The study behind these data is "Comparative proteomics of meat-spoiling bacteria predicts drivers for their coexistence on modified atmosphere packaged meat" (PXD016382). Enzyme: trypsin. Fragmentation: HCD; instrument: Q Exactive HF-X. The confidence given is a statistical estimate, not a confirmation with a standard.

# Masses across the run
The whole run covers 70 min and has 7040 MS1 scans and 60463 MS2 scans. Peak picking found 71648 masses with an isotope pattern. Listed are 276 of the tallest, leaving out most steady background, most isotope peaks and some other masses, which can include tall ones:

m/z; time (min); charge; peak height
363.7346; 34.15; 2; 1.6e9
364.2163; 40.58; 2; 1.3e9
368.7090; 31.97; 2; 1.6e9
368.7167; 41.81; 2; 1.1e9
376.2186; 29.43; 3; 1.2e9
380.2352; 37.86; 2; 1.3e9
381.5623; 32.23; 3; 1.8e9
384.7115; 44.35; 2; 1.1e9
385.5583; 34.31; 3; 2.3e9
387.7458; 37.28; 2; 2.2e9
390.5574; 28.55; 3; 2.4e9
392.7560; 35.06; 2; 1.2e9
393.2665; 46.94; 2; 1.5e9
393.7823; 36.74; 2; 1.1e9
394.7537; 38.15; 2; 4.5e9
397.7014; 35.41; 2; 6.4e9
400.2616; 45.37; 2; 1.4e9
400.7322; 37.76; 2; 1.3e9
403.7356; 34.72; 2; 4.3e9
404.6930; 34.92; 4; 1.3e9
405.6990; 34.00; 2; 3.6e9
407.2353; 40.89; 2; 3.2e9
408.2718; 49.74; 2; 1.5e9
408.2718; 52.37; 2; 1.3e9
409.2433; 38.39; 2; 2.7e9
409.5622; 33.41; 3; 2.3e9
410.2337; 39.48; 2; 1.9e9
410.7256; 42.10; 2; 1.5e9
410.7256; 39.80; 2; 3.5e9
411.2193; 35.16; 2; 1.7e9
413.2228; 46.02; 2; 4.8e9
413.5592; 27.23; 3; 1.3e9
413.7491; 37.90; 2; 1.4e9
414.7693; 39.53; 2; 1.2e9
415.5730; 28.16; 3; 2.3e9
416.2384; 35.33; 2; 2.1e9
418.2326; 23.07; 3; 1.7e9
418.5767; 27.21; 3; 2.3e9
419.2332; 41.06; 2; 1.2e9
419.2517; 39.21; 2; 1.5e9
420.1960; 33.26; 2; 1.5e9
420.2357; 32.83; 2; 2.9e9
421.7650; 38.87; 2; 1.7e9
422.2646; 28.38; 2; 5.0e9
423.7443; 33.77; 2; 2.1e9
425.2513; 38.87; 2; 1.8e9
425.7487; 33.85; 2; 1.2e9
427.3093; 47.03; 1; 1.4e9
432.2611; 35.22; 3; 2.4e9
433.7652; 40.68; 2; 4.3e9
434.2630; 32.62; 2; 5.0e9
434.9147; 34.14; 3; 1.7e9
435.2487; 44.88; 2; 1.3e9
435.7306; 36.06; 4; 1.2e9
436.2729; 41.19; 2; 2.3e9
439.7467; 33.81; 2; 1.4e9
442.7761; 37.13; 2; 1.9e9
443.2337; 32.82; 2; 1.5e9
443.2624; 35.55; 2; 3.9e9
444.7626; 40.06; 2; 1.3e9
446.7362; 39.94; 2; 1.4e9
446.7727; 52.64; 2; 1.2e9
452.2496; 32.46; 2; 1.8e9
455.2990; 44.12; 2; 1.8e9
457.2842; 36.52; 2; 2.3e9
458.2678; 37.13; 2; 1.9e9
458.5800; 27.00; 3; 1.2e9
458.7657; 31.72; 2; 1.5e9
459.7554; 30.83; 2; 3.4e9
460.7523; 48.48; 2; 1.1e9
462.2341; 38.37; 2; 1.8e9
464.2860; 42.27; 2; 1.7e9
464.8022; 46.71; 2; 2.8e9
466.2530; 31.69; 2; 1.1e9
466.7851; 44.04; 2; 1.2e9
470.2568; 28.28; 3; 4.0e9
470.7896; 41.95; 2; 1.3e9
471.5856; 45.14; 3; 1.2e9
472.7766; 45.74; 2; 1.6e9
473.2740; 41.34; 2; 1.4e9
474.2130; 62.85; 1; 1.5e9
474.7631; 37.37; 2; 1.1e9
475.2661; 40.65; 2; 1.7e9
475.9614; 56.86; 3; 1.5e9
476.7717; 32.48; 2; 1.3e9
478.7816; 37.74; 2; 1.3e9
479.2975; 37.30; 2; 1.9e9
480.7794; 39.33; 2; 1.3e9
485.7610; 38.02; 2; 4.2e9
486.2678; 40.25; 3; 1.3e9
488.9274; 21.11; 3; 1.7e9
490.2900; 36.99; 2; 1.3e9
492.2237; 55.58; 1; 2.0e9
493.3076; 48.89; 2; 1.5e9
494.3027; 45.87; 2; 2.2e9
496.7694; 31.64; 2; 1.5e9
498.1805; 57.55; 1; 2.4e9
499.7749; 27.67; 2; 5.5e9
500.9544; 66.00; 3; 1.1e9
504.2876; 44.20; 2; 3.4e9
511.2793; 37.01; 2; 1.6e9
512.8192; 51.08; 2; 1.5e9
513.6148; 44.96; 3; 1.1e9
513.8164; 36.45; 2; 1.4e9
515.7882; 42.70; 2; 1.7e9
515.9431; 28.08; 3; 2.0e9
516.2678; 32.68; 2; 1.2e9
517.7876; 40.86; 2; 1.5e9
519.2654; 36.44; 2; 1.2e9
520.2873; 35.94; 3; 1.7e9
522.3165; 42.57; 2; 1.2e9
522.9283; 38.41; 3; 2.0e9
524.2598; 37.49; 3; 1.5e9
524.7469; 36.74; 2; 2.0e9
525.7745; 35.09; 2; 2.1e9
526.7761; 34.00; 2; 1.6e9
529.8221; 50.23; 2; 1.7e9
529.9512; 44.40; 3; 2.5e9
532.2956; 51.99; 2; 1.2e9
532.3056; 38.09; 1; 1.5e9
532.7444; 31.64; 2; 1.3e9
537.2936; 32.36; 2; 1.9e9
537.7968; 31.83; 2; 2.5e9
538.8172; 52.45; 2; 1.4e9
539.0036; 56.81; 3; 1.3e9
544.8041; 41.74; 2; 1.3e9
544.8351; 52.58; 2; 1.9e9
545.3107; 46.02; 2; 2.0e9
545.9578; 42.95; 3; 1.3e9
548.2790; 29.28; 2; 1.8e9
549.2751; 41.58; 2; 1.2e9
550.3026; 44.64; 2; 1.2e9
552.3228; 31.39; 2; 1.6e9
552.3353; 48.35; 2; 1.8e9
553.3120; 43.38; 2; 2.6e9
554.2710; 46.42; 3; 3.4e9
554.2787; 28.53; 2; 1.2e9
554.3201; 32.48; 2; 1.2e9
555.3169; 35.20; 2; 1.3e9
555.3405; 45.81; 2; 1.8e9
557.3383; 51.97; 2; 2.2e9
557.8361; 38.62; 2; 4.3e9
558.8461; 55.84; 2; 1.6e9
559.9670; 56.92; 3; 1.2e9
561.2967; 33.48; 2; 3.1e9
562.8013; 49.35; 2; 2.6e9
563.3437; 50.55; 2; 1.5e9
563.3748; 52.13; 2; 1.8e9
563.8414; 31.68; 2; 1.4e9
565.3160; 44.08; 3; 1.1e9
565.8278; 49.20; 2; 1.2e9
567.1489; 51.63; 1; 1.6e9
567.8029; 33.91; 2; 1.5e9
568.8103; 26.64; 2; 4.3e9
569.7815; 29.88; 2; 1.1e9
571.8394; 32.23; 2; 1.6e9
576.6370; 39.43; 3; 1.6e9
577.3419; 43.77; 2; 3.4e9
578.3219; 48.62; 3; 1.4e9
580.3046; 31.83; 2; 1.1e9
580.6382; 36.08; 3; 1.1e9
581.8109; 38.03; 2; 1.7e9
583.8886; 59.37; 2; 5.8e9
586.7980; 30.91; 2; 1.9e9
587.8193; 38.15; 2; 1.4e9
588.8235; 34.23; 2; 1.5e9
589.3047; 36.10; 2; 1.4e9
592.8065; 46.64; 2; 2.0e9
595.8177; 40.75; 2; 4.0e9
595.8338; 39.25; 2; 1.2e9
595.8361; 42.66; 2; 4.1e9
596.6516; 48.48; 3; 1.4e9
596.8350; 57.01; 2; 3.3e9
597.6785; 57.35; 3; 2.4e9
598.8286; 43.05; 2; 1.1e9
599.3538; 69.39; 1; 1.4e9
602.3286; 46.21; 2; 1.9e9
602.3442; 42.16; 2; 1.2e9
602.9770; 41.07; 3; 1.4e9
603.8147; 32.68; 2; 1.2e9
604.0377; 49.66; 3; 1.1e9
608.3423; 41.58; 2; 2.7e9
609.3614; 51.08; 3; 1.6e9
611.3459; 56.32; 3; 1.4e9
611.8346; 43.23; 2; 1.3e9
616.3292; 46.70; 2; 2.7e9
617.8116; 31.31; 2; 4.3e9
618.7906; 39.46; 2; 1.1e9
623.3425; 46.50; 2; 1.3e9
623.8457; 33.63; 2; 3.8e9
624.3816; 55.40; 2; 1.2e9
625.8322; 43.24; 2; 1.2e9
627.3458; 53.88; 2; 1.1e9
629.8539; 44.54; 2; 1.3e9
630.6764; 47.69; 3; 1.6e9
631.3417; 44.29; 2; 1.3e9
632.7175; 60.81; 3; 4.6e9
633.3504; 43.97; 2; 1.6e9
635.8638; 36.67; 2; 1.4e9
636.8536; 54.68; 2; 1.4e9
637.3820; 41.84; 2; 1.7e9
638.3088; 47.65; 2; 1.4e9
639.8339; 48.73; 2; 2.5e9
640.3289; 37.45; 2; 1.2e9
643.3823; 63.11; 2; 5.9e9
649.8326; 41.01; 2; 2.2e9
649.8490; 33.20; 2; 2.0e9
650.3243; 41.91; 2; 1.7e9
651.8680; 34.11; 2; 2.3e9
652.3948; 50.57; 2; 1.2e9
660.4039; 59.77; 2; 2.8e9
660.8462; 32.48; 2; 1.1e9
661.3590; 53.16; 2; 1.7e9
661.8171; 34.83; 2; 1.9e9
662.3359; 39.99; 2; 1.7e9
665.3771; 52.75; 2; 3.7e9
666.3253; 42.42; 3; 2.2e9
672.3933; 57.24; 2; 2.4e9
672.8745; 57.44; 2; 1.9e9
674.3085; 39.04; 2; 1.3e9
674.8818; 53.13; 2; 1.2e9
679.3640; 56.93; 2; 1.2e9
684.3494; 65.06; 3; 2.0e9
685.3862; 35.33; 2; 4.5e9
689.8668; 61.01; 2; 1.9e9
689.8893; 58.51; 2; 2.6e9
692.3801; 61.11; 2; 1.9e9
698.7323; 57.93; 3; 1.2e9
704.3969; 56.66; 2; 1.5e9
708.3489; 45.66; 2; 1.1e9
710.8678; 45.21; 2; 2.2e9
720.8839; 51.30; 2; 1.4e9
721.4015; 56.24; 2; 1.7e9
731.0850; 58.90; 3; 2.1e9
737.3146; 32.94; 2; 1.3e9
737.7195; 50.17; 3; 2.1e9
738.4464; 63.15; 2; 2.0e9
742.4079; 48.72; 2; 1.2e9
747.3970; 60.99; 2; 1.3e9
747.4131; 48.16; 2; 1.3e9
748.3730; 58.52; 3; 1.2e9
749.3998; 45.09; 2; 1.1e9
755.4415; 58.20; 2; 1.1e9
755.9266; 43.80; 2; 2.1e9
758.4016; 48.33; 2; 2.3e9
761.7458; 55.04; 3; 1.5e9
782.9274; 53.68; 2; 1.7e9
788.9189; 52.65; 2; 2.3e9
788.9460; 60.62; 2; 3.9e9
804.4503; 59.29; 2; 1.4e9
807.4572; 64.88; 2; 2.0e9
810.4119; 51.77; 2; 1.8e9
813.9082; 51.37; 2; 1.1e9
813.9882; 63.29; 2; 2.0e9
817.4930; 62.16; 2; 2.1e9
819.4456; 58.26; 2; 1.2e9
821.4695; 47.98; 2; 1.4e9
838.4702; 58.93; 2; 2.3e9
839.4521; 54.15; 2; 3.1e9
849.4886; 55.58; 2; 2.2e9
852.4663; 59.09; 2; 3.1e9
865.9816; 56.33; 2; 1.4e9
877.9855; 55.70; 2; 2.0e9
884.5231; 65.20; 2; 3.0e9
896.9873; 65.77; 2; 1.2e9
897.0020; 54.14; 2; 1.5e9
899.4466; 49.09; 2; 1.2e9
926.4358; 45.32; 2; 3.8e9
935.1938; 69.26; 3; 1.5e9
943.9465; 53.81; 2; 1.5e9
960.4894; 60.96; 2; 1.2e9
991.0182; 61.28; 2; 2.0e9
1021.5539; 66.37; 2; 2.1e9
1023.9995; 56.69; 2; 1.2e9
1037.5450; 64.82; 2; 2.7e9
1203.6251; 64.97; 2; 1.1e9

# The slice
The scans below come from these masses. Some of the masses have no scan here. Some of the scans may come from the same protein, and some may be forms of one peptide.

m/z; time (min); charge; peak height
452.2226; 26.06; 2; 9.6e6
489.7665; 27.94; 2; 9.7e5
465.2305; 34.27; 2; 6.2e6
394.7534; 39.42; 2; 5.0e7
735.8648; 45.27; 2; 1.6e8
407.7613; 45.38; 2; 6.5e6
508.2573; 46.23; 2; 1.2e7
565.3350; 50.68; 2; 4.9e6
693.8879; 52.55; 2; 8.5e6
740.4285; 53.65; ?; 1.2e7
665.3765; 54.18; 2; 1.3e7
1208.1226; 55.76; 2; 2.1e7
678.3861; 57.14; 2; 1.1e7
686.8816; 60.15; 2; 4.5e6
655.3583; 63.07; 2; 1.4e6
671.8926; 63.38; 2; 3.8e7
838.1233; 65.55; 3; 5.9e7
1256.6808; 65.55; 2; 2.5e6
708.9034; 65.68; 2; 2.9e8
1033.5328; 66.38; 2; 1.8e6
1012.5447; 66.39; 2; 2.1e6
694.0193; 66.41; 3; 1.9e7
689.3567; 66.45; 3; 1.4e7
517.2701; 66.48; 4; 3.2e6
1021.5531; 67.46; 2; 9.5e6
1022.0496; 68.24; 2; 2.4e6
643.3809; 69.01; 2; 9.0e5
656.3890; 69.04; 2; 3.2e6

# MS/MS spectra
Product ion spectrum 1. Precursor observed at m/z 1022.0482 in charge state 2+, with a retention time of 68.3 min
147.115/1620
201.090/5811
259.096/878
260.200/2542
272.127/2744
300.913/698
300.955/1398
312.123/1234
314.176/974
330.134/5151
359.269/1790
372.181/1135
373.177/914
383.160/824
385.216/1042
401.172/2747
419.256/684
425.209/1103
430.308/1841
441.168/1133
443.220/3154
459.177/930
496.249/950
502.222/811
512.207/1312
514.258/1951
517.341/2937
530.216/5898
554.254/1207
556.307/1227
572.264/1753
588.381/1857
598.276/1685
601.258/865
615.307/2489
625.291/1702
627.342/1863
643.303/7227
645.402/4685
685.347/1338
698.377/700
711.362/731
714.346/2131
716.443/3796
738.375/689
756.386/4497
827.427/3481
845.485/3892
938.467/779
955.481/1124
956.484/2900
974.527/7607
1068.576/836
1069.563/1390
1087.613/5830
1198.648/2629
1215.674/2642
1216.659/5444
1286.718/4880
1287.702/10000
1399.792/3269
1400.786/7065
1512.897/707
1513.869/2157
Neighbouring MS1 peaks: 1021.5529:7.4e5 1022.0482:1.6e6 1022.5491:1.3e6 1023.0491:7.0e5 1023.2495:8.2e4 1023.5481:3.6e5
Best candidate: AEAEEILAQLEEAGASAVIK picked at isotope +1 [about even] / AEAEEILAQ[Deamidated]LEEAGASAVIK [less likely]
Either deamidation, or the instrument picked a heavier isotope.
Protein: Large ribosomal subunit protein bL12 (rplL, A0A1D2L462)
Fragment ions, assuming the first: 147.115 y1 +K, 260.200 y2 +I, 359.269 y3 +V, 430.308 y4 +A, 517.341 y5 +S, 588.381 y6 +A, 645.402 y7 +G, 716.443 y8 +A, 845.485 y9 +E, 974.527 y10 +E, 1087.613 y11 +L, 1215.674 y12 +Q, 1286.718 y13 +A, 1399.792 y14 +L, 1512.897 y15 +I, 201.090 b2 +AE, 272.127 b3 +A, 401.172 b4 +E, 530.216 b5 +E, 643.303 b6 +I, 756.386 b7 +L, 827.427 b8 +A, 955.481 b9 +Q, 1068.576 b10 +L, 1198.648 y12-NH3, 383.160 b4-H2O, 512.207 b5-H2O, 625.291 b6-H2O, 738.375 b7-H2O, 938.467 b9-NH3, 373.177 a4, 502.222 a5, 615.307 a6, 259.096 int EE, 312.123 int EAE-H2O, 330.134 int EAE, 372.181 int EEI, 443.220 int AEEI, 459.177 int EAEE, 956.484 b9 13C, 1400.786 y14 13C

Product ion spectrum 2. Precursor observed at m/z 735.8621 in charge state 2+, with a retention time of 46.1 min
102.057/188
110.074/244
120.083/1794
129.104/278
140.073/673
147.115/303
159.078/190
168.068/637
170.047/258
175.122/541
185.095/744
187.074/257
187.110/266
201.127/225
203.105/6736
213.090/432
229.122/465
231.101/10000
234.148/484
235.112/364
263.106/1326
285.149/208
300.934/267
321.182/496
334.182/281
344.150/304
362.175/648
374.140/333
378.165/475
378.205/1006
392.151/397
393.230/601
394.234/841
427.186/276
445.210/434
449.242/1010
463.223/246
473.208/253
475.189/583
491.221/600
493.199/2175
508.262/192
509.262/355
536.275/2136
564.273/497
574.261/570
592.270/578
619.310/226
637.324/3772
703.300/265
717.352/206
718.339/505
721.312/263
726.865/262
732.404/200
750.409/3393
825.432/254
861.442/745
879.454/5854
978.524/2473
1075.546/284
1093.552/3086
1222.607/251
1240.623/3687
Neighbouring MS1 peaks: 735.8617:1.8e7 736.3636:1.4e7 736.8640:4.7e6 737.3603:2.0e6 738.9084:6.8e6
Best candidate: TEFDVELTSAGSSK [almost certain]
Protein: Large ribosomal subunit protein bL12 (rplL, A0A1D2L462)
Fragment ions: 147.115 y1 +K, 234.148 y2 +S, 321.182 y3 +S, 378.205 y4 +G, 449.242 y5 +A, 536.275 y6 +S, 637.324 y7 +T, 750.409 y8 +L, 879.454 y9 +E, 978.524 y10 +V, 1093.552 y11 +D, 1240.623 y12 +F, 231.101 b2 +TE, 493.199 b4 +FD, 592.270 b5 +V, 721.312 b6 +E, 129.104 y1-H2O, 619.310 y7-H2O, 732.404 y8-H2O, 861.442 y9-H2O, 1075.546 y11-H2O, 1222.607 y12-H2O, 213.090 b2-H2O, 475.189 b4-H2O, 574.261 b5-H2O, 703.300 b6-H2O, 203.105 a2, 564.273 a5, 159.078 int SA, 201.127 int VE-CO, 229.122 int VE, 235.112 int FD-CO, 263.106 int FD, 344.150 int DVE, 362.175 int FDV, 374.140 int EFD-H2O, 392.151 int EFD, 491.221 int EFDV, 102.057 imm(E), 120.083 imm(F)

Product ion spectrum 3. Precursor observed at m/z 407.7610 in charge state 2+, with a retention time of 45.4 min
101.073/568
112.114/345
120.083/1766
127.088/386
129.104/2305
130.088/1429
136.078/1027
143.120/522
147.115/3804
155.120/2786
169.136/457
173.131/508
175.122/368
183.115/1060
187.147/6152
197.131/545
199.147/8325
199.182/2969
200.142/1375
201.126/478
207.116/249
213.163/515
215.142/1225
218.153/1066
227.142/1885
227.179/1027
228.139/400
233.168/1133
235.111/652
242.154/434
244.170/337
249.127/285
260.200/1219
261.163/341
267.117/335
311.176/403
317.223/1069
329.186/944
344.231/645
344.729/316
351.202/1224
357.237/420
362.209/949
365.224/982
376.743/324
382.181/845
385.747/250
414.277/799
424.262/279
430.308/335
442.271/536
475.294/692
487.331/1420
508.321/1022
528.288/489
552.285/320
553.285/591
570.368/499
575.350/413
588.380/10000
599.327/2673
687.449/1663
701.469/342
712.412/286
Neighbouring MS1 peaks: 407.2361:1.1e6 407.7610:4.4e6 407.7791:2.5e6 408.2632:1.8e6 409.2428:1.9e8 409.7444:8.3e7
Best candidate: [Delta:H(2)C(2)]-TVTGLGLK [more likely than not]
Protein: Large ribosomal subunit protein bL12 (rplL, A0A1D2L462), if the peptide is right
Fragment ions: 147.115 y1 +K, 260.200 y2 +L, 317.223 y3 +G, 430.308 y4 +L, 487.331 y5 +G, 244.170 y5++, 588.380 y6 +T, 687.449 y7 +V, 344.231 y7++, 227.142 b2 +[Delta:H(2)C(2)]-TV, 129.104 y1-H2O, 130.088 y1-NH3, 570.368 y6-H2O, 199.147 a2, 173.131 int VT-CO, 183.115 int VT-H2O, 201.126 int VT, 228.139 int GLG, 329.186 int TGLG

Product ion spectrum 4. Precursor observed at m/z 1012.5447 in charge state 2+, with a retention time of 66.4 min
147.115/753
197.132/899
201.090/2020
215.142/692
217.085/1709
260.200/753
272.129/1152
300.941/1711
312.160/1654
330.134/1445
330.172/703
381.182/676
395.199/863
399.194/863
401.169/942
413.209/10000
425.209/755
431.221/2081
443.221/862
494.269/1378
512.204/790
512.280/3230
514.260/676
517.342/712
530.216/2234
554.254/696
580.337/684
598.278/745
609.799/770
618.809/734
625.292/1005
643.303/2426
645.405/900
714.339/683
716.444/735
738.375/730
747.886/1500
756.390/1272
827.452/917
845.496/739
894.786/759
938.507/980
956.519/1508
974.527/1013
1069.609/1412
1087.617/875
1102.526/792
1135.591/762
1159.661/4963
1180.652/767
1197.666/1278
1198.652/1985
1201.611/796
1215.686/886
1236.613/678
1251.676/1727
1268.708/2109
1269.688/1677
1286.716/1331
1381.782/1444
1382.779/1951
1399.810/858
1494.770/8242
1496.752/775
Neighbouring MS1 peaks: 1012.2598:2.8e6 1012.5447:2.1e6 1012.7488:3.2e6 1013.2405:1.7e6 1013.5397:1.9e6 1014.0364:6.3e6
Best candidate: no confident match

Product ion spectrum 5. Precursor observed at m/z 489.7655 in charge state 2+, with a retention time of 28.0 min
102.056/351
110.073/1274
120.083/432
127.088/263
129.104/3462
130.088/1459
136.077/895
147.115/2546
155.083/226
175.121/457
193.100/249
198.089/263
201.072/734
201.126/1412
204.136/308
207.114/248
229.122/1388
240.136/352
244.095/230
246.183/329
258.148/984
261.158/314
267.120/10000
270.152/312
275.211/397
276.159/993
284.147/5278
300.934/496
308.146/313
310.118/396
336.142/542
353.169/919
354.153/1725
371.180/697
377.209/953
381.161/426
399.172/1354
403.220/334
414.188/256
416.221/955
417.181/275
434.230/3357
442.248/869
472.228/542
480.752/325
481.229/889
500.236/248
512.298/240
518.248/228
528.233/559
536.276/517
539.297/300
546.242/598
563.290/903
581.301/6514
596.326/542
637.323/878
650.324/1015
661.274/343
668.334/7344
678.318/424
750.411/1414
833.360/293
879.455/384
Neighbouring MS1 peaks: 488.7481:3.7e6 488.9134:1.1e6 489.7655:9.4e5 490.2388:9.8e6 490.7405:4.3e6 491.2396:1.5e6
Against scan 2, the neutral mass is about 492.19 Da lighter. The peaks in common include that scan's y1, y6, y7, y8 and y9. Moved by the same mass: that scan's b6 to 229.122 (b2 here).
Best candidate: VELTSAGSSK [highly likely]
Protein: Large ribosomal subunit protein bL12 (rplL, A0A1D2L462)
Fragment ions: 147.115 y1 +K, 536.276 y6, 637.323 y7 +T, 750.411 y8 +L, 879.455 y9 +E, 229.122 b2 +VE, 129.104 y1-H2O, 130.088 y1-NH3, 201.126 a2, 102.056 imm(E)

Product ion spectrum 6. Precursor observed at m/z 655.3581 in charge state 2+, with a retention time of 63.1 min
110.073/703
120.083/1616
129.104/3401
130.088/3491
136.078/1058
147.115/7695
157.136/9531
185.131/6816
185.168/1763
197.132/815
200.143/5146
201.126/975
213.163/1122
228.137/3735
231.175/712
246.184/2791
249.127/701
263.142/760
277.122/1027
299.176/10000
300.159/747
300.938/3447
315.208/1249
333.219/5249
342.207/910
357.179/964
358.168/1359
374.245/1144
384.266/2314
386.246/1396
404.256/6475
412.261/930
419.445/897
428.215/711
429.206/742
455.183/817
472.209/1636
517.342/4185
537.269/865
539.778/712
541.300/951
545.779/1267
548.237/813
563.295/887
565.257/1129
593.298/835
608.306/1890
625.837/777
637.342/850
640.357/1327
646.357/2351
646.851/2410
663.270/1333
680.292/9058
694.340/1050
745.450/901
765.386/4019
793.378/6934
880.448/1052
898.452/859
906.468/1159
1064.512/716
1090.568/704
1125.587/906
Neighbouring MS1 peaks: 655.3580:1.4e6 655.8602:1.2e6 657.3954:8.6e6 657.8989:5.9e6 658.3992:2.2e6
Best candidate: ALNIEDIIASVK, carrying an aluminium ion in place of three protons (+23.958 Da) at an undetermined site [highly likely]
Protein: Large ribosomal subunit protein bL12 (rplL, A0A1D2L462)
Fragment ions: 147.115 y1 +K, 246.184 y2 +V, 333.219 y3 +S, 404.256 y4 +A, 517.342 y5 +I, 745.450 y7 +DI, 898.452 y8 +E[Cation:Al], 1125.587 y10 +NI, 563.295 y10++, 185.131 b2 +AL, 299.176 b3 +N, 412.261 b4 +I, 565.257 b5 +E[Cation:Al], 680.292 b6 +D, 793.378 b7 +I, 906.468 b8 +I, 129.104 y1-H2O, 130.088 y1-NH3, 315.208 y3-H2O, 386.246 y4-H2O, 880.448 y8-H2O, 548.237 b5-NH3, 663.270 b6-NH3, 157.136 a2, 384.266 a4, 537.269 a5, 765.386 a7, 646.357 parent-H2O++, 646.851 parent-NH3++, 200.143 int LN-CO, 228.137 int LN, 342.207 int DII

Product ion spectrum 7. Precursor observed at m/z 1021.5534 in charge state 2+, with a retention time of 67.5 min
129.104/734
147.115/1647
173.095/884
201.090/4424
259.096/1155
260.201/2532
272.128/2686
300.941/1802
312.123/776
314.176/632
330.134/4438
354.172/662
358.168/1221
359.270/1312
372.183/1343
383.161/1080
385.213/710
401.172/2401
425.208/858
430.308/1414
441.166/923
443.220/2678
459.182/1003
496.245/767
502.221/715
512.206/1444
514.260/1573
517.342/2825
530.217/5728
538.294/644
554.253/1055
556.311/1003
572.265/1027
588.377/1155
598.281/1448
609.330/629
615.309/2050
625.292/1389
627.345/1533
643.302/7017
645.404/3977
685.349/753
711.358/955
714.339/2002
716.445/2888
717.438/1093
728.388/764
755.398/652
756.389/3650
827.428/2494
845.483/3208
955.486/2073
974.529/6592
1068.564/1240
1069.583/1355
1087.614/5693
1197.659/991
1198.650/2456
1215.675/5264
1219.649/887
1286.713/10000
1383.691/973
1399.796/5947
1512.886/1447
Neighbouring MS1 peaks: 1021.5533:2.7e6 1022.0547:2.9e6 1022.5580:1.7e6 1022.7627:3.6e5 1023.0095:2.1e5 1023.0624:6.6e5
Best candidate: AEAEEILAQLEEAGASAVIK [almost certain]
Protein: Large ribosomal subunit protein bL12 (rplL, A0A1D2L462)
Fragment ions: 147.115 y1 +K, 260.201 y2 +I, 359.270 y3 +V, 430.308 y4 +A, 517.342 y5 +S, 588.377 y6 +A, 645.404 y7 +G, 716.445 y8 +A, 845.483 y9 +E, 974.529 y10 +E, 1087.614 y11 +L, 1215.675 y12 +Q, 1286.713 y13 +A, 1399.796 y14 +L, 1512.886 y15 +I, 201.090 b2 +AE, 272.128 b3 +A, 401.172 b4 +E, 530.217 b5 +E, 643.302 b6 +I, 756.389 b7 +L, 827.428 b8 +A, 955.486 b9 +Q, 1068.564 b10 +L, 129.104 y1-H2O, 1197.659 y12-H2O, 1198.650 y12-NH3, 383.161 b4-H2O, 512.206 b5-H2O, 625.292 b6-H2O, 173.095 a2, 502.221 a5, 615.309 a6, 728.388 a7, 259.096 int EE, 312.123 int EAE-H2O, 330.134 int EAE, 354.172 int EEI-H2O, 372.183 int EEI, 443.220 int AEEI, 459.182 int EAEE

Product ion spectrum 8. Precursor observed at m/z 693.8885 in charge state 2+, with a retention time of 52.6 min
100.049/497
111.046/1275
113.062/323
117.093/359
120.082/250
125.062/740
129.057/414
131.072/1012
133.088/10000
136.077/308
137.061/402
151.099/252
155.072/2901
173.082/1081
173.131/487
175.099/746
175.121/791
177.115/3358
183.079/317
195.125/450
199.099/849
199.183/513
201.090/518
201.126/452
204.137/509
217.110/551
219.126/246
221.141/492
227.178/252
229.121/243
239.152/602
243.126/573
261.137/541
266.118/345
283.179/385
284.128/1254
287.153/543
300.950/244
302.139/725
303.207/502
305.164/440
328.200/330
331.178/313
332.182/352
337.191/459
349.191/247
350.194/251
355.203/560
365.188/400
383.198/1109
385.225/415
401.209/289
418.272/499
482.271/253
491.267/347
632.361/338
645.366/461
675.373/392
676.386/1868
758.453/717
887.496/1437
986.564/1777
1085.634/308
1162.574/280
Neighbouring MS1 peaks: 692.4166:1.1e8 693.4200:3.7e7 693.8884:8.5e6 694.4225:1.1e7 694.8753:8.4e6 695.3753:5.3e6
Best candidate: no reliable match

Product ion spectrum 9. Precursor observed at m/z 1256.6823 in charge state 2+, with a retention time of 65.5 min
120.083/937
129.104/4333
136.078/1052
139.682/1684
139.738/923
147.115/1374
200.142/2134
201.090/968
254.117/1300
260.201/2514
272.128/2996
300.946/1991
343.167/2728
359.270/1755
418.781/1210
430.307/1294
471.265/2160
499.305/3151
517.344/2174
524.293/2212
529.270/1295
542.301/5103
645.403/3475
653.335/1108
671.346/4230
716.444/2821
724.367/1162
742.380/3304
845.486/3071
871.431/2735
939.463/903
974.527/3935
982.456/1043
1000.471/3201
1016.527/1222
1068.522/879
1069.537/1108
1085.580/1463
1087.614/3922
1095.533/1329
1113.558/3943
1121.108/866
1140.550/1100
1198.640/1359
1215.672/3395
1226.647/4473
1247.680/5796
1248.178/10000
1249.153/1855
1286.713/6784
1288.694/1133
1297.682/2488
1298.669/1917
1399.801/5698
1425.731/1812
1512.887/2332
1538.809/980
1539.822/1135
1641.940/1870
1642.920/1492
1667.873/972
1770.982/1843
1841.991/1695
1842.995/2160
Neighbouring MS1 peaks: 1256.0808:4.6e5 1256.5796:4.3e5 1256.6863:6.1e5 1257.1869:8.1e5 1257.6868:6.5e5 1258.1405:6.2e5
Against scan 7, the neutral mass is about 470.26 Da heavier. Shared peaks include that scan's y8, y9, y10, y11, y12, y13, y14 and y15. Moved by the same mass: that scan's b2 to 671.346 (b7 here), b3 to 742.380 (b8 here), b4 to 871.431 (b9 here), b5 to 1000.471 (b10 here), b6 to 1113.558 (b11 here).
Best candidate: EAAAKAEAEEILAQLEEAGASAVIK [almost certain]
Protein: Large ribosomal subunit protein bL12 (rplL, A0A1D2L462)
Fragment ions: 147.115 y1 +K, 260.201 y2 +I, 359.270 y3 +V, 430.307 y4 +A, 517.344 y5 +S, 645.403 y7 +GA, 716.444 y8 +A, 845.486 y9 +E, 974.527 y10 +E, 1087.614 y11 +L, 1215.672 y12 +Q, 1286.713 y13 +A, 1399.801 y14 +L, 1512.887 y15 +I, 1641.940 y16 +E, 1770.982 y17 +E, 1841.991 y18 +A, 1121.108 y22++, 201.090 b2 +EA, 272.128 b3 +A, 343.167 b4 +A, 471.265 b5 +K, 542.301 b6 +A, 671.346 b7 +E, 742.380 b8 +A, 871.431 b9 +E, 1000.471 b10 +E, 1113.558 b11 +I, 1226.647 b12 +L, 1297.682 b13 +A, 1425.731 b14 +Q, 1667.873 b16 +LE, 129.104 y1-H2O, 1198.640 y12-NH3, 254.117 b3-H2O, 524.293 b6-H2O, 653.335 b7-H2O, 724.367 b8-H2O, 982.456 b10-H2O, 1247.680 parent-H2O++, 1248.178 parent-NH3++, 200.142 int AK, 1842.995 y18 13C

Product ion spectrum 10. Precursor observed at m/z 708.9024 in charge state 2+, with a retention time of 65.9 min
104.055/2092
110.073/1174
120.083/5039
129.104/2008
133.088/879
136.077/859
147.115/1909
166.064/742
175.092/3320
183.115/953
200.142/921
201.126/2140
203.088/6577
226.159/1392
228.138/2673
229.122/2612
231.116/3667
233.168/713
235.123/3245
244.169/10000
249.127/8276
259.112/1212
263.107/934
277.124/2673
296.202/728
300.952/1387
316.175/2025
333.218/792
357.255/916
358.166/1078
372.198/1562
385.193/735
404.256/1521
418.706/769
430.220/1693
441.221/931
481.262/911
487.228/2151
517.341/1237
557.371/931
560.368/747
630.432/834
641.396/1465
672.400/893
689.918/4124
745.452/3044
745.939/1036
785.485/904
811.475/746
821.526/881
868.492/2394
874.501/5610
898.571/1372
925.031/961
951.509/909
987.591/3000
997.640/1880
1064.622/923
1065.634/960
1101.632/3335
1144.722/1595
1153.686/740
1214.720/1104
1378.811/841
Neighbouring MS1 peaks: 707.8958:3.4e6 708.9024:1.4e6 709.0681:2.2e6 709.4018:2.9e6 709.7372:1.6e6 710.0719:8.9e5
Compared with scan 6, the neutral mass is about 107.09 Da heavier. Recurring here: that scan's y1, y3, y4, y5 and y7.
Best candidate: MALNIEDIIASVK [almost certain]
Protein: Large ribosomal subunit protein bL12 (rplL, A0A1D2L462)
Fragment ions: 147.115 y1 +K, 333.218 y3 +SV, 404.256 y4 +A, 517.341 y5 +I, 630.432 y6 +I, 745.452 y7 +D, 874.501 y8 +E, 987.591 y9 +I, 1101.632 y10 +N, 1214.720 y11 +L, 203.088 b2 +MA, 316.175 b3 +L, 430.220 b4 +N, 129.104 y1-H2O, 175.092 a2, 358.166 int IED, 104.055 imm(M)
Probably mixed in: EFLDIEPHFVILDVTLPK, charge 3, m/z 709.07; its peaks: 244.169 y2, 277.124 b2, 357.255 y3, 557.371 y5, 672.400 y6, 785.485 y7, 898.571 y8, 997.640 y9, 1144.722 y10

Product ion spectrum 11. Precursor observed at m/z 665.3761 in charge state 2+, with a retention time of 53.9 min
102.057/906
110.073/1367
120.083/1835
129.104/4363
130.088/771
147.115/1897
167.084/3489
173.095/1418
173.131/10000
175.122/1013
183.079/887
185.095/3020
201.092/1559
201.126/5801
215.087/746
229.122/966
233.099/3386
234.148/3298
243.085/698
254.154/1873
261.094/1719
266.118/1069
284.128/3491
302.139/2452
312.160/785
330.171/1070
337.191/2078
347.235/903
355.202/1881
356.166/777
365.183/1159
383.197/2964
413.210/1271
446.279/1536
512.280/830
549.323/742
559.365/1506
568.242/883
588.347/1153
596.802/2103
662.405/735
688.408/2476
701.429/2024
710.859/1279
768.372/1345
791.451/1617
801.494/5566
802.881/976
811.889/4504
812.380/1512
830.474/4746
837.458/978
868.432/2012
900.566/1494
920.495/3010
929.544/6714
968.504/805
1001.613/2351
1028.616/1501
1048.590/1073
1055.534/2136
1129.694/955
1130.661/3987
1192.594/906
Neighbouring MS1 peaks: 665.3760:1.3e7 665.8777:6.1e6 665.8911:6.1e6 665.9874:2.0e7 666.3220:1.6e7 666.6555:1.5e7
Best candidate: EATVVELNDLVK [almost certain]
Protein: Large ribosomal subunit protein bL12 (rplL, A0A1D2L462)
Fragment ions: 147.115 y1 +K, 588.347 y5, 701.429 y6 +L, 830.474 y7 +E, 929.544 y8 +V, 1028.616 y9 +V, 201.092 b2 +EA, 302.139 b3 +T, 129.104 y1-H2O, 130.088 y1-NH3, 183.079 b2-H2O, 284.128 b3-H2O, 383.197 b4-H2O, 102.057 a1, 173.095 a2
Probably mixed in: TVETVIEIGTLR, charge 2, m/z 665.90; its peaks: 175.122 y1, 201.126 b2, 330.171 b3, 446.279 y4, 559.365 y5, 688.408 y6, 801.494 y7, 900.566 y8, 1001.613 y9, 1130.661 y10

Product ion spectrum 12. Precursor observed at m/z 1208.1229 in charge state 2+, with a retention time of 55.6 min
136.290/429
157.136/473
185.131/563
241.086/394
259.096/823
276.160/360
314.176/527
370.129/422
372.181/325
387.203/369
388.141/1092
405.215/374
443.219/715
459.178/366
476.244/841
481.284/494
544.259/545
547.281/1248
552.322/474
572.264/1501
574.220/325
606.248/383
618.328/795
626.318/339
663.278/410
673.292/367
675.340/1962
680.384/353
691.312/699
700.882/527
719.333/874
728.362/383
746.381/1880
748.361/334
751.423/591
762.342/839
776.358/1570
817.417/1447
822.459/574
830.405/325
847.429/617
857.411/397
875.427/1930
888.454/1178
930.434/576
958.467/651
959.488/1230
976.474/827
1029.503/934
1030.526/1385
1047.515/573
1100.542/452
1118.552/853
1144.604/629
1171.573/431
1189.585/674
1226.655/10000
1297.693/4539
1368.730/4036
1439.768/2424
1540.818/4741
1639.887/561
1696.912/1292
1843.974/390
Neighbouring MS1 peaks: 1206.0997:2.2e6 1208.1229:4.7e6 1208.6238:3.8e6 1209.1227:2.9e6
Best candidate: AIEEEFGVTAAAPVAAAAAGAAAEEK [almost certain]
Protein: Large ribosomal subunit protein bL12 (rplL, A0A1D2L462)
Fragment ions: 276.160 y2 +EK, 476.244 y4 +AE, 547.281 y5 +A, 675.340 y7 +GA, 746.381 y8 +A, 817.417 y9 +A, 888.454 y10 +A, 959.488 y11 +A, 1030.526 y12 +A, 1226.655 y14 +PV, 1297.693 y15 +A, 1368.730 y16 +A, 1439.768 y17 +A, 1540.818 y18 +T, 1639.887 y19 +V, 1696.912 y20 +G, 1843.974 y21 +F, 185.131 b2 +AI, 314.176 b3 +E, 443.219 b4 +E, 572.264 b5 +E, 719.333 b6 +F, 776.358 b7 +G, 875.427 b8 +V, 976.474 b9 +T, 1047.515 b10 +A, 1118.552 b11 +A, 1189.585 b12 +A, 728.362 y8-H2O, 857.411 b8-H2O, 958.467 b9-H2O, 1029.503 b10-H2O, 1100.542 b11-H2O, 1171.573 b12-H2O, 157.136 a2, 748.361 a7, 847.429 a8, 241.086 int EE-H2O, 259.096 int EE, 370.129 int EEE-H2O, 372.181 int IEE, 388.141 int EEE, 481.284 int PVAAAA

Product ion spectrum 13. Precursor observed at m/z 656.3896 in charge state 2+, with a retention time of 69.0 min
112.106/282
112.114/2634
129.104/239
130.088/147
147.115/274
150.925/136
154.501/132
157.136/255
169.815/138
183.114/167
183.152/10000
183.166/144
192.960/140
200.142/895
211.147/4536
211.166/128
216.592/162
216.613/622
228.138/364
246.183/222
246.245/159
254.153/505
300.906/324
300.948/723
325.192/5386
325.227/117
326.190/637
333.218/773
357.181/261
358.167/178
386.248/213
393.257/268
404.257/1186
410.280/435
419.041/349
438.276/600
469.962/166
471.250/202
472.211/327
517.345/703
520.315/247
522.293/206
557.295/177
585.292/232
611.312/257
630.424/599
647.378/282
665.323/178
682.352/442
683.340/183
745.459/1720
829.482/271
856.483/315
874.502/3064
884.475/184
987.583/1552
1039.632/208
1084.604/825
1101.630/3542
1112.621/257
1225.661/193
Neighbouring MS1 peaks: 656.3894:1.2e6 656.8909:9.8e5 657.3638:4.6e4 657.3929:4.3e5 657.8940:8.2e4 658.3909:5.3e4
Relative to scan 6, the neutral mass is about 2.06 Da heavier. The peaks in common include that scan's y1, y2, y3, y4, y5 and y7. Shifted by that mass: that scan's b6 to 682.352.
Best candidate: [Delta:H(2)C(2)]-ALNIEDIIASVK [more likely than not]
Protein: Large ribosomal subunit protein bL12 (rplL, A0A1D2L462), if the peptide is right
Fragment ions: 147.115 y1 +K, 246.183 y2 +V, 333.218 y3 +S, 404.257 y4 +A, 517.345 y5 +I, 630.424 y6 +I, 745.459 y7 +D, 874.502 y8 +E, 987.583 y9 +I, 1101.630 y10 +N, 211.147 b2 +[Delta:H(2)C(2)]-AL, 325.192 b3 +N, 438.276 b4 +I, 682.352 b6 +ED, 129.104 y1-H2O, 130.088 y1-NH3, 386.248 y4-H2O, 856.483 y8-H2O, 1084.604 y10-NH3, 665.323 b6-NH3, 183.152 a2, 410.280 a4, 647.378 parent-H2O++, 200.142 int LN-CO, 228.138 int LN, 357.181 int NIE, 358.167 int IED, 471.250 int IEDI, 472.211 int NIED

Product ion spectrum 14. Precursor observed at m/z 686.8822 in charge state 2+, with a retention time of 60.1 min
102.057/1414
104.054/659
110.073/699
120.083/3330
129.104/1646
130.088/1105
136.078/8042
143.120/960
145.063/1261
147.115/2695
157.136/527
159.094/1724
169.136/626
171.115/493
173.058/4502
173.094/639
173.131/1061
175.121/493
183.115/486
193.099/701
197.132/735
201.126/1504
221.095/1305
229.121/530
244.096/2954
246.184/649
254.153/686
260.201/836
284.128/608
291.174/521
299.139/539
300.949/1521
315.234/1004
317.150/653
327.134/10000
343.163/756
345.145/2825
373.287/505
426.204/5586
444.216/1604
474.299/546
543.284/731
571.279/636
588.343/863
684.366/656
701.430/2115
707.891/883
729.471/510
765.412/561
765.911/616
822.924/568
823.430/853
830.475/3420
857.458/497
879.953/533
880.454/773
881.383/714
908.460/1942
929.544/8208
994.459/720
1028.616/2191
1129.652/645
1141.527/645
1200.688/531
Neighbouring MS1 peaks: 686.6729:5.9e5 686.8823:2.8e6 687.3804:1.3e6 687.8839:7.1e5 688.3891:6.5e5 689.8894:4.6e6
Relative to scan 11, the neutral mass is about 43.01 Da heavier. Shared peaks include that scan's y1, y5, y6, y7, y8 and y9. Shifted by that mass: that scan's b2 to 244.096, b3 to 345.145.
Best candidate: [Carbamyl]-EATVVELNDLVK [highly likely]
Protein: Large ribosomal subunit protein bL12 (rplL, A0A1D2L462)
Fragment ions: 147.115 y1 +K, 246.184 y2 +V, 474.299 y4 +DL, 588.343 y5 +N, 701.430 y6 +L, 830.475 y7 +E, 929.544 y8 +V, 1028.616 y9 +V, 1129.652 y10 +T, 173.058 b1 +[Carbamyl]-E, 244.096 b2 +A, 345.145 b3 +T, 444.216 b4 +V, 543.284 b5 +V, 129.104 y1-H2O, 130.088 y1-NH3, 327.134 b3-H2O, 426.204 b4-H2O, 145.063 a1, 317.150 a3, 173.094 int AT, 173.131 int TV-CO, 183.115 int TV-H2O, 201.126 int TV, 229.121 int VE, 343.163 int LND, 102.057 imm(E)

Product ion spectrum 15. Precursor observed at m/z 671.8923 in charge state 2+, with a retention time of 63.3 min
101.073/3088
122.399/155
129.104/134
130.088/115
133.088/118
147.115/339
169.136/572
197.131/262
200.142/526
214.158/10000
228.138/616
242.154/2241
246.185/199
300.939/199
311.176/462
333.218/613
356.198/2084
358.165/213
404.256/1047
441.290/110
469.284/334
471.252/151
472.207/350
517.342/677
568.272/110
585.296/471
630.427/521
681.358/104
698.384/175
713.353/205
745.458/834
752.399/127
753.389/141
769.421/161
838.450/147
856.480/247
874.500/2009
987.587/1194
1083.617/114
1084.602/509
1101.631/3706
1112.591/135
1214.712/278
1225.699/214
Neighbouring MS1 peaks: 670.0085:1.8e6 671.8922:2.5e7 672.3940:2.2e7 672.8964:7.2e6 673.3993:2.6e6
Against scan 6, this peptide measures about 33.07 Da heavier. Shared peaks include that scan's y1, y2, y3, y4, y5 and y7. Moved by the same mass: that scan's b6 to 713.353.
Best candidate: [Carbamidomethyl]-ALNIEDIIASVK [more likely than not]
Protein: Large ribosomal subunit protein bL12 (rplL, A0A1D2L462), if the peptide is right
Fragment ions: 147.115 y1 +K, 246.185 y2 +V, 333.218 y3 +S, 404.256 y4 +A, 517.342 y5 +I, 630.427 y6 +I, 745.458 y7 +D, 874.500 y8 +E, 987.587 y9 +I, 1101.631 y10 +N, 1214.712 y11 +L, 242.154 b2 +[Carbamidomethyl]-AL, 356.198 b3 +N, 469.284 b4 +I, 713.353 b6 +ED, 129.104 y1-H2O, 130.088 y1-NH3, 1083.617 y10-H2O, 1084.602 y10-NH3, 101.073 a1, 214.158 a2, 441.290 a4, 200.142 int LN-CO, 228.138 int LN, 358.165 int IED, 471.252 int IEDI, 472.207 int NIED

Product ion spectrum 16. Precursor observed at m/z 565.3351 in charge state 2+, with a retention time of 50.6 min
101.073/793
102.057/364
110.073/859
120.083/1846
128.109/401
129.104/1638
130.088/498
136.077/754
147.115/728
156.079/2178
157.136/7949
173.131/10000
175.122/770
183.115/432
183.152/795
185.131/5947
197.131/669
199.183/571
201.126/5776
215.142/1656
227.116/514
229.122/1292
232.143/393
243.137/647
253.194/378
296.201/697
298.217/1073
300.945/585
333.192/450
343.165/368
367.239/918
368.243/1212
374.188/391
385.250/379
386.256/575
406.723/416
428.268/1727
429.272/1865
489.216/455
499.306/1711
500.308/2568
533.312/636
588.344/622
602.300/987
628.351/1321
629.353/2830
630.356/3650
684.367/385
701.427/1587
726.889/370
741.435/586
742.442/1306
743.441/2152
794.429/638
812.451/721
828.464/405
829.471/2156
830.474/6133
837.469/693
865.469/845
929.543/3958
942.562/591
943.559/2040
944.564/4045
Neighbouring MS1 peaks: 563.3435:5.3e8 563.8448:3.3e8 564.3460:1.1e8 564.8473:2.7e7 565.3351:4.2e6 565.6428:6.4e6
Against scan 11, this peptide measures about 200.08 Da lighter. Shared peaks include that scan's y1, y5, y6, y7 and y8.
Best candidate: TVVELNDLVK [almost certain]
Protein: Large ribosomal subunit protein bL12 (rplL, A0A1D2L462)
Fragment ions: 147.115 y1 +K, 588.344 y5, 701.427 y6 +L, 830.474 y7 +E, 929.543 y8 +V, 201.126 b2 +TV, 129.104 y1-H2O, 130.088 y1-NH3, 183.115 b2-H2O, 173.131 a2, 343.165 int LND, 102.057 imm(E)

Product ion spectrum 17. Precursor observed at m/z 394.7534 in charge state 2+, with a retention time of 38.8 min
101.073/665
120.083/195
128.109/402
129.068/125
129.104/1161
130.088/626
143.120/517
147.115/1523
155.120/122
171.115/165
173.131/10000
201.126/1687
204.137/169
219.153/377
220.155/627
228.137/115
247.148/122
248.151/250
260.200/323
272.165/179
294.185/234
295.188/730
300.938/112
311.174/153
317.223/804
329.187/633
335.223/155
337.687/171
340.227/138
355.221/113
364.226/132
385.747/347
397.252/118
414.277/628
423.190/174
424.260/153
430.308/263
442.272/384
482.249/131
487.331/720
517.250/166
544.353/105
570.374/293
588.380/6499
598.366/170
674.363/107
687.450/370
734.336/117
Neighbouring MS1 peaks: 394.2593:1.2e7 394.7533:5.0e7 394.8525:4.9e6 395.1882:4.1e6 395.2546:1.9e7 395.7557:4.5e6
Best candidate: TVTGLGLK [almost certain]
Protein: Large ribosomal subunit protein bL12 (rplL, A0A1D2L462)
Fragment ions: 147.115 y1 +K, 260.200 y2 +L, 317.223 y3 +G, 430.308 y4 +L, 487.331 y5 +G, 588.380 y6 +T, 687.450 y7 +V, 201.126 b2 +TV, 129.104 y1-H2O, 130.088 y1-NH3, 570.374 y6-H2O, 335.223 y7-H2O++, 173.131 a2, 385.747 parent-H2O++, 143.120 int GL-CO, 171.115 int GL, 228.137 int GLG, 272.165 int TGL, 329.187 int TGLG

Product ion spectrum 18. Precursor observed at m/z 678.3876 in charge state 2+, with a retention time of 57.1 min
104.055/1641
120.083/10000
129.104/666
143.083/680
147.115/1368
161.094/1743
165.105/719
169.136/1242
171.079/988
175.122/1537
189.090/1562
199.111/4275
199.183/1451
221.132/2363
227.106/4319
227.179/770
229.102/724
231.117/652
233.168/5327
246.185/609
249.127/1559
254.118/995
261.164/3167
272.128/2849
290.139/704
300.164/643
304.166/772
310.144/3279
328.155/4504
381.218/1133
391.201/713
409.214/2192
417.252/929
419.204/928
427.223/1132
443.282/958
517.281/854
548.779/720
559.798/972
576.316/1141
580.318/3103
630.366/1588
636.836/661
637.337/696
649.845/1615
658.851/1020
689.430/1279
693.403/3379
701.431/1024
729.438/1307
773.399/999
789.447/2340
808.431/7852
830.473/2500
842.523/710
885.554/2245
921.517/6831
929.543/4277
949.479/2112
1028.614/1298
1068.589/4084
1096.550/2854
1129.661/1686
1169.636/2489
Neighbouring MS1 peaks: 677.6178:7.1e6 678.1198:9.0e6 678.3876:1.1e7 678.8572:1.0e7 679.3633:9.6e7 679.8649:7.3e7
Relative to scan 11, the neutral mass is about 26.02 Da heavier. Shared peaks include scan 11's y1, y6, y7, y8 and y9. Shifted by that mass: that scan's b3 to 328.155.
Best candidate: [Delta:H(2)C(2)]-EATVVELNDLVK [more likely than not]
Protein: Large ribosomal subunit protein bL12 (rplL, A0A1D2L462), if the peptide is right
Fragment ions: 147.115 y1 +K, 246.185 y2 +V, 701.431 y6, 830.473 y7 +E, 929.543 y8 +V, 1028.614 y9 +V, 1129.661 y10 +T, 227.106 b2 +[Delta:H(2)C(2)]-EA, 328.155 b3 +T, 427.223 b4 +V, 129.104 y1-H2O, 310.144 b3-H2O, 409.214 b4-H2O, 199.111 a2

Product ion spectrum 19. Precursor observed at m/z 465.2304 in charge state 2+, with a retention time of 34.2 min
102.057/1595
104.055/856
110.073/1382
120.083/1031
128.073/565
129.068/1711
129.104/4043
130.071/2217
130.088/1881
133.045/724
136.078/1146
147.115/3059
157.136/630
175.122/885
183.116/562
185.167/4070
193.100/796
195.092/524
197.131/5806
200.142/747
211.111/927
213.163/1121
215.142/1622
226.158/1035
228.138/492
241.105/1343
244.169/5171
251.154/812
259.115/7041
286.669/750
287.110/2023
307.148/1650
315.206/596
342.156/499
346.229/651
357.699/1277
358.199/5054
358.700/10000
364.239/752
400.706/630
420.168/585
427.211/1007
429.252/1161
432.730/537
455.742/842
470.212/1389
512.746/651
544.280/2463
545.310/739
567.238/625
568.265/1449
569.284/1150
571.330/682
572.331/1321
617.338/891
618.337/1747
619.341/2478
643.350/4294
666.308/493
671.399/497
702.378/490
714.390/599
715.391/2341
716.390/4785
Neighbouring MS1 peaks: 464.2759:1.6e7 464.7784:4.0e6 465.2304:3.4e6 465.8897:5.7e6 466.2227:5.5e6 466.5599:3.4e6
Best candidate: [Delta:H(2)C(2)]-EMVDNAPK [highly likely]
Protein: Large ribosomal subunit protein bL12 (rplL, A0A1D2L462)
Fragment ions: 147.115 y1 +K, 244.169 y2 +P, 315.206 y3 +A, 429.252 y4 +N, 544.280 y5 +D, 643.350 y6 +V, 287.110 b2 +[Delta:H(2)C(2)]-EM, 129.104 y1-H2O, 130.088 y1-NH3, 226.158 y2-H2O, 128.073 a1, 259.115 a2, 102.057 imm(E), 104.055 imm(M)

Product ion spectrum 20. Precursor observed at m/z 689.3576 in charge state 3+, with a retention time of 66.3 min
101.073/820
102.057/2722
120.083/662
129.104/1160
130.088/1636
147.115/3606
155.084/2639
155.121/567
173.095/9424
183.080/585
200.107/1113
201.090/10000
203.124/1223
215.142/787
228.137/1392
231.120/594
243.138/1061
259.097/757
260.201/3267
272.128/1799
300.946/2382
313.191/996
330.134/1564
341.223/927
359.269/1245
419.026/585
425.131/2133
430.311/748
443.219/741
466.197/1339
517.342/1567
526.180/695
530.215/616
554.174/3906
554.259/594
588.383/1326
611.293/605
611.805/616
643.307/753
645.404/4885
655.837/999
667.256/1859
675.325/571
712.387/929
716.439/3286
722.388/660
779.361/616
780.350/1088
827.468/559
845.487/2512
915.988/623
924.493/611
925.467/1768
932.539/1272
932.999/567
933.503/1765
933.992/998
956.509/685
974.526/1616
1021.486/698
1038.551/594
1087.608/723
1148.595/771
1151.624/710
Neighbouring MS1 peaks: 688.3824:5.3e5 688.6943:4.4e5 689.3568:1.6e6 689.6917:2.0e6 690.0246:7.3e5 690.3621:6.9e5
Compared with scan 7, the neutral mass is about 23.96 Da heavier. Shared peaks include scan 7's y4, y5, y6, y7, y8, y9, y10 and y11. Shifted by that mass: that scan's b5 to 554.174, b6 to 667.256, b7 to 780.350.
Best candidate: AEAEEILAQLEEAGASAVIK, carrying an aluminium ion in place of three protons (+23.958 Da) at an undetermined site [highly likely]
Protein: Large ribosomal subunit protein bL12 (rplL, A0A1D2L462)
Fragment ions: 147.115 y1 +K, 260.201 y2 +I, 359.269 y3 +V, 430.311 y4 +A, 517.342 y5 +S, 588.383 y6 +A, 645.404 y7 +G, 716.439 y8 +A, 845.487 y9 +E, 974.526 y10 +E, 1087.608 y11 +L, 933.503 y18++, 201.090 b2 +AE, 272.128 b3 +A, 554.174 b5 +EE[Cation:Al], 667.256 b6 +I, 780.350 b7 +L, 129.104 y1-H2O, 130.088 y1-NH3, 827.468 y9-H2O, 956.509 y10-H2O, 924.493 y18-H2O++, 183.080 b2-H2O, 173.095 a2, 526.180 a5, 200.107 int AQ, 215.142 int LE-CO, 243.138 int LE, 259.097 int EE, 313.191 int LAQ, 330.134 int EAE, 443.219 int LEEA, 101.073 imm(Q), 102.057 imm(E)

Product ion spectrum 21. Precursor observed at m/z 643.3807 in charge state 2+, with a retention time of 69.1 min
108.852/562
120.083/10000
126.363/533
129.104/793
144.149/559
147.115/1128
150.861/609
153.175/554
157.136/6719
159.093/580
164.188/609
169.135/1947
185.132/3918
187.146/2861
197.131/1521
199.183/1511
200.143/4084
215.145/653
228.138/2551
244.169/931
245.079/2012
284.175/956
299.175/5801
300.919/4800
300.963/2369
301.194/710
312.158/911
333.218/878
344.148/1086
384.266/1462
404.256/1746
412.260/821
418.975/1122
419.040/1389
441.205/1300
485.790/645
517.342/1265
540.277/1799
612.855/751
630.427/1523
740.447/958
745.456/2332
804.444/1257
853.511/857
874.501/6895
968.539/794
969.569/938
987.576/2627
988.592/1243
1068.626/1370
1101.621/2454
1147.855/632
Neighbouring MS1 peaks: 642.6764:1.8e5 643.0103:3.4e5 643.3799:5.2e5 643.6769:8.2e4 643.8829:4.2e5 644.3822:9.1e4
Compared with scan 6, the neutral mass is about 23.95 Da lighter. Shared peaks include that scan's b2, b3, b4, y1, y3, y4, y5 and y7. Moved by the same mass: that scan's y8 to 874.501, y10 to 1101.621.
Best candidate: ALNIEDIIASVK [almost certain]
Protein: Large ribosomal subunit protein bL12 (rplL, A0A1D2L462)
Fragment ions: 147.115 y1 +K, 333.218 y3 +SV, 404.256 y4 +A, 517.342 y5 +I, 630.427 y6 +I, 745.456 y7 +D, 874.501 y8 +E, 987.576 y9 +I, 1101.621 y10 +N, 185.132 b2 +AL, 299.175 b3 +N, 412.260 b4 +I, 129.104 y1-H2O, 969.569 y9-H2O, 157.136 a2, 384.266 a4

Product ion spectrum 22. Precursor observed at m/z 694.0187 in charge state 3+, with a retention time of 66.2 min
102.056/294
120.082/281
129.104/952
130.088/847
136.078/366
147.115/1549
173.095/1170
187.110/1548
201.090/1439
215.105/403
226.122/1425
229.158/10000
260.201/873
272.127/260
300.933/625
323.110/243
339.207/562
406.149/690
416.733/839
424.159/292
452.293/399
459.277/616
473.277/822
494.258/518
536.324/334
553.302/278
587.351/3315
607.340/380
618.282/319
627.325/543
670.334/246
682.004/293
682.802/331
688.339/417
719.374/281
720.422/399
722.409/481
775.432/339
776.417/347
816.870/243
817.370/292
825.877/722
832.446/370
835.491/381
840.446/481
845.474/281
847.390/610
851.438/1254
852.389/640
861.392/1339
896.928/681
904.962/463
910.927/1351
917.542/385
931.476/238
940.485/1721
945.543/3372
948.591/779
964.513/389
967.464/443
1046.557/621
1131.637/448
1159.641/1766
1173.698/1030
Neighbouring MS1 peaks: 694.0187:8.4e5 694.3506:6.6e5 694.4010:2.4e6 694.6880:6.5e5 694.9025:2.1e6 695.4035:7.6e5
Best candidate: AEAEEILAQLEEAGASAVIK and a calcium ion in place of two protons (+37.947 Da), position not fixed by the fragments [about even]
Protein: Large ribosomal subunit protein bL12 (rplL, A0A1D2L462), if the peptide is right
Fragment ions: 147.115 y1 +K, 260.201 y2 +I, 845.474 y9, 627.325 y12++ +QLE[Cation:Ca], 719.374 y14++ +LA, 840.446 y16++ +EI, 904.962 y17++ +E, 940.485 y18++ +A, 201.090 b2 +AE, 272.127 b3 +A, 129.104 y1-H2O, 130.088 y1-NH3, 931.476 y18-H2O++, 173.095 a2, 688.339 parent-NH3+++, 102.056 imm(E)

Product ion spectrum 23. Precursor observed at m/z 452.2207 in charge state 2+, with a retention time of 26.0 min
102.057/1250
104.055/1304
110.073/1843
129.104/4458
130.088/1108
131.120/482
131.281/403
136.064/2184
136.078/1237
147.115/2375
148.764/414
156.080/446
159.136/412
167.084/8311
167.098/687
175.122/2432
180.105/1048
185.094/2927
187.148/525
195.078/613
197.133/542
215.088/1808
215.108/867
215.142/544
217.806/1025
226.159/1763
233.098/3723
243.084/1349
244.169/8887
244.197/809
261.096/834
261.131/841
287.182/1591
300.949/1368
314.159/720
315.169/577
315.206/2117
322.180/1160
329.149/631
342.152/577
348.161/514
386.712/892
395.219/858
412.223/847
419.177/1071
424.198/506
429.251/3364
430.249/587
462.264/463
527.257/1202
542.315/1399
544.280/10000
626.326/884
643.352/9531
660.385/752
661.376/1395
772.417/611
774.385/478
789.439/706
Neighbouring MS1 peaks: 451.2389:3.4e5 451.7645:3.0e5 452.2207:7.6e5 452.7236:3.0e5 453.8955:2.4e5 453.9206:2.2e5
Relative to scan 19, this peptide measures about 26.02 Da lighter. Shared peaks include scan 19's y1, y2, y3, y4, y5 and y6. Shifted by that mass: scan 19's b2 to 261.096.
Best candidate: EMVDNAPK [almost certain]
Protein: Large ribosomal subunit protein bL12 (rplL, A0A1D2L462)
Fragment ions: 147.115 y1 +K, 244.169 y2 +P, 315.206 y3 +A, 429.251 y4 +N, 544.280 y5 +D, 643.352 y6 +V, 322.180 y6++, 774.385 y7 +M, 261.096 b2 +EM, 129.104 y1-H2O, 130.088 y1-NH3, 226.159 y2-H2O, 412.223 y4-NH3, 527.257 y5-NH3, 626.326 y6-NH3, 243.084 b2-H2O, 342.152 b3-H2O, 102.057 a1, 233.098 a2, 215.108 int VD, 329.149 int VDN, 104.055 imm(M)

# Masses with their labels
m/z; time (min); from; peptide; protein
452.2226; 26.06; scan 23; EMVDNAPK; rplL
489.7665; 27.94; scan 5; VELTSAGSSK; rplL
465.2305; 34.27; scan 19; [Delta:H(2)C(2)]-EMVDNAPK; rplL
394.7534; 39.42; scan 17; TVTGLGLK; rplL
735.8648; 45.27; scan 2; TEFDVELTSAGSSK; rplL
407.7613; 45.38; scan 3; [Delta:H(2)C(2)]-TVTGLGLK (uncertain); rplL, if the peptide is right
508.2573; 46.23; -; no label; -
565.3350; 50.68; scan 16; TVVELNDLVK; rplL
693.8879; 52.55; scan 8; no label; -
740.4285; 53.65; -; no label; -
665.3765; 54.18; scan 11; EATVVELNDLVK; rplL
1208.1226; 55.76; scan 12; AIEEEFGVTAAAPVAAAAAGAAAEEK; rplL
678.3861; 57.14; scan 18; [Delta:H(2)C(2)]-EATVVELNDLVK (uncertain); rplL, if the peptide is right
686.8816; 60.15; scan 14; [Carbamyl]-EATVVELNDLVK; rplL
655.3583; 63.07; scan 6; ALNIEDIIASVK with an aluminium ion in place of three protons (+23.958 Da); the site is not settled; rplL
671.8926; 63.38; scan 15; [Carbamidomethyl]-ALNIEDIIASVK (uncertain); rplL, if the peptide is right
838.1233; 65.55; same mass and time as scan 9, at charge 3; EAAAKAEAEEILAQLEEAGASAVIK; rplL
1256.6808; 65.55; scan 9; EAAAKAEAEEILAQLEEAGASAVIK; rplL
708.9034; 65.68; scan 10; MALNIEDIIASVK; rplL
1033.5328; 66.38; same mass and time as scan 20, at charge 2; AEAEEILAQLEEAGASAVIK, carrying an aluminium ion in place of three protons (+23.958 Da) at an undetermined site; rplL
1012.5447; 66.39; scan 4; no label; -
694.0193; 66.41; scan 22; AEAEEILAQLEEAGASAVIK + a calcium ion in place of two protons (+37.947 Da) (site open) (only a guess); rplL, if the peptide is right
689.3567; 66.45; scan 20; AEAEEILAQLEEAGASAVIK, carrying an aluminium ion in place of three protons (+23.958 Da) at an undetermined site; rplL
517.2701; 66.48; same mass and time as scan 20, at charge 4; AEAEEILAQLEEAGASAVIK with an aluminium ion in place of three protons (+23.958 Da) (unlocalised); rplL
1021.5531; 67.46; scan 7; AEAEEILAQLEEAGASAVIK; rplL
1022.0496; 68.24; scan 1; AEAEEILAQLEEAGASAVIK picked at isotope +1 (uncertain); rplL
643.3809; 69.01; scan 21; ALNIEDIIASVK; rplL
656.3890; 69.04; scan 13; [Delta:H(2)C(2)]-ALNIEDIIASVK (uncertain); rplL, if the peptide is right

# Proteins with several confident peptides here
- Scans 1, 2, 5, 6, 7, 9, 10, 11, 12, 14, 16, 17, 19, 20, 21 and 23: 11 peptides of Large ribosomal subunit protein bL12 (rplL, A0A1D2L462). These scans cover residues 1-65, 74-81, 85-92 and 96-120 of its 120 residues. Scans 3, 13, 15, 18 and 22 may belong here too.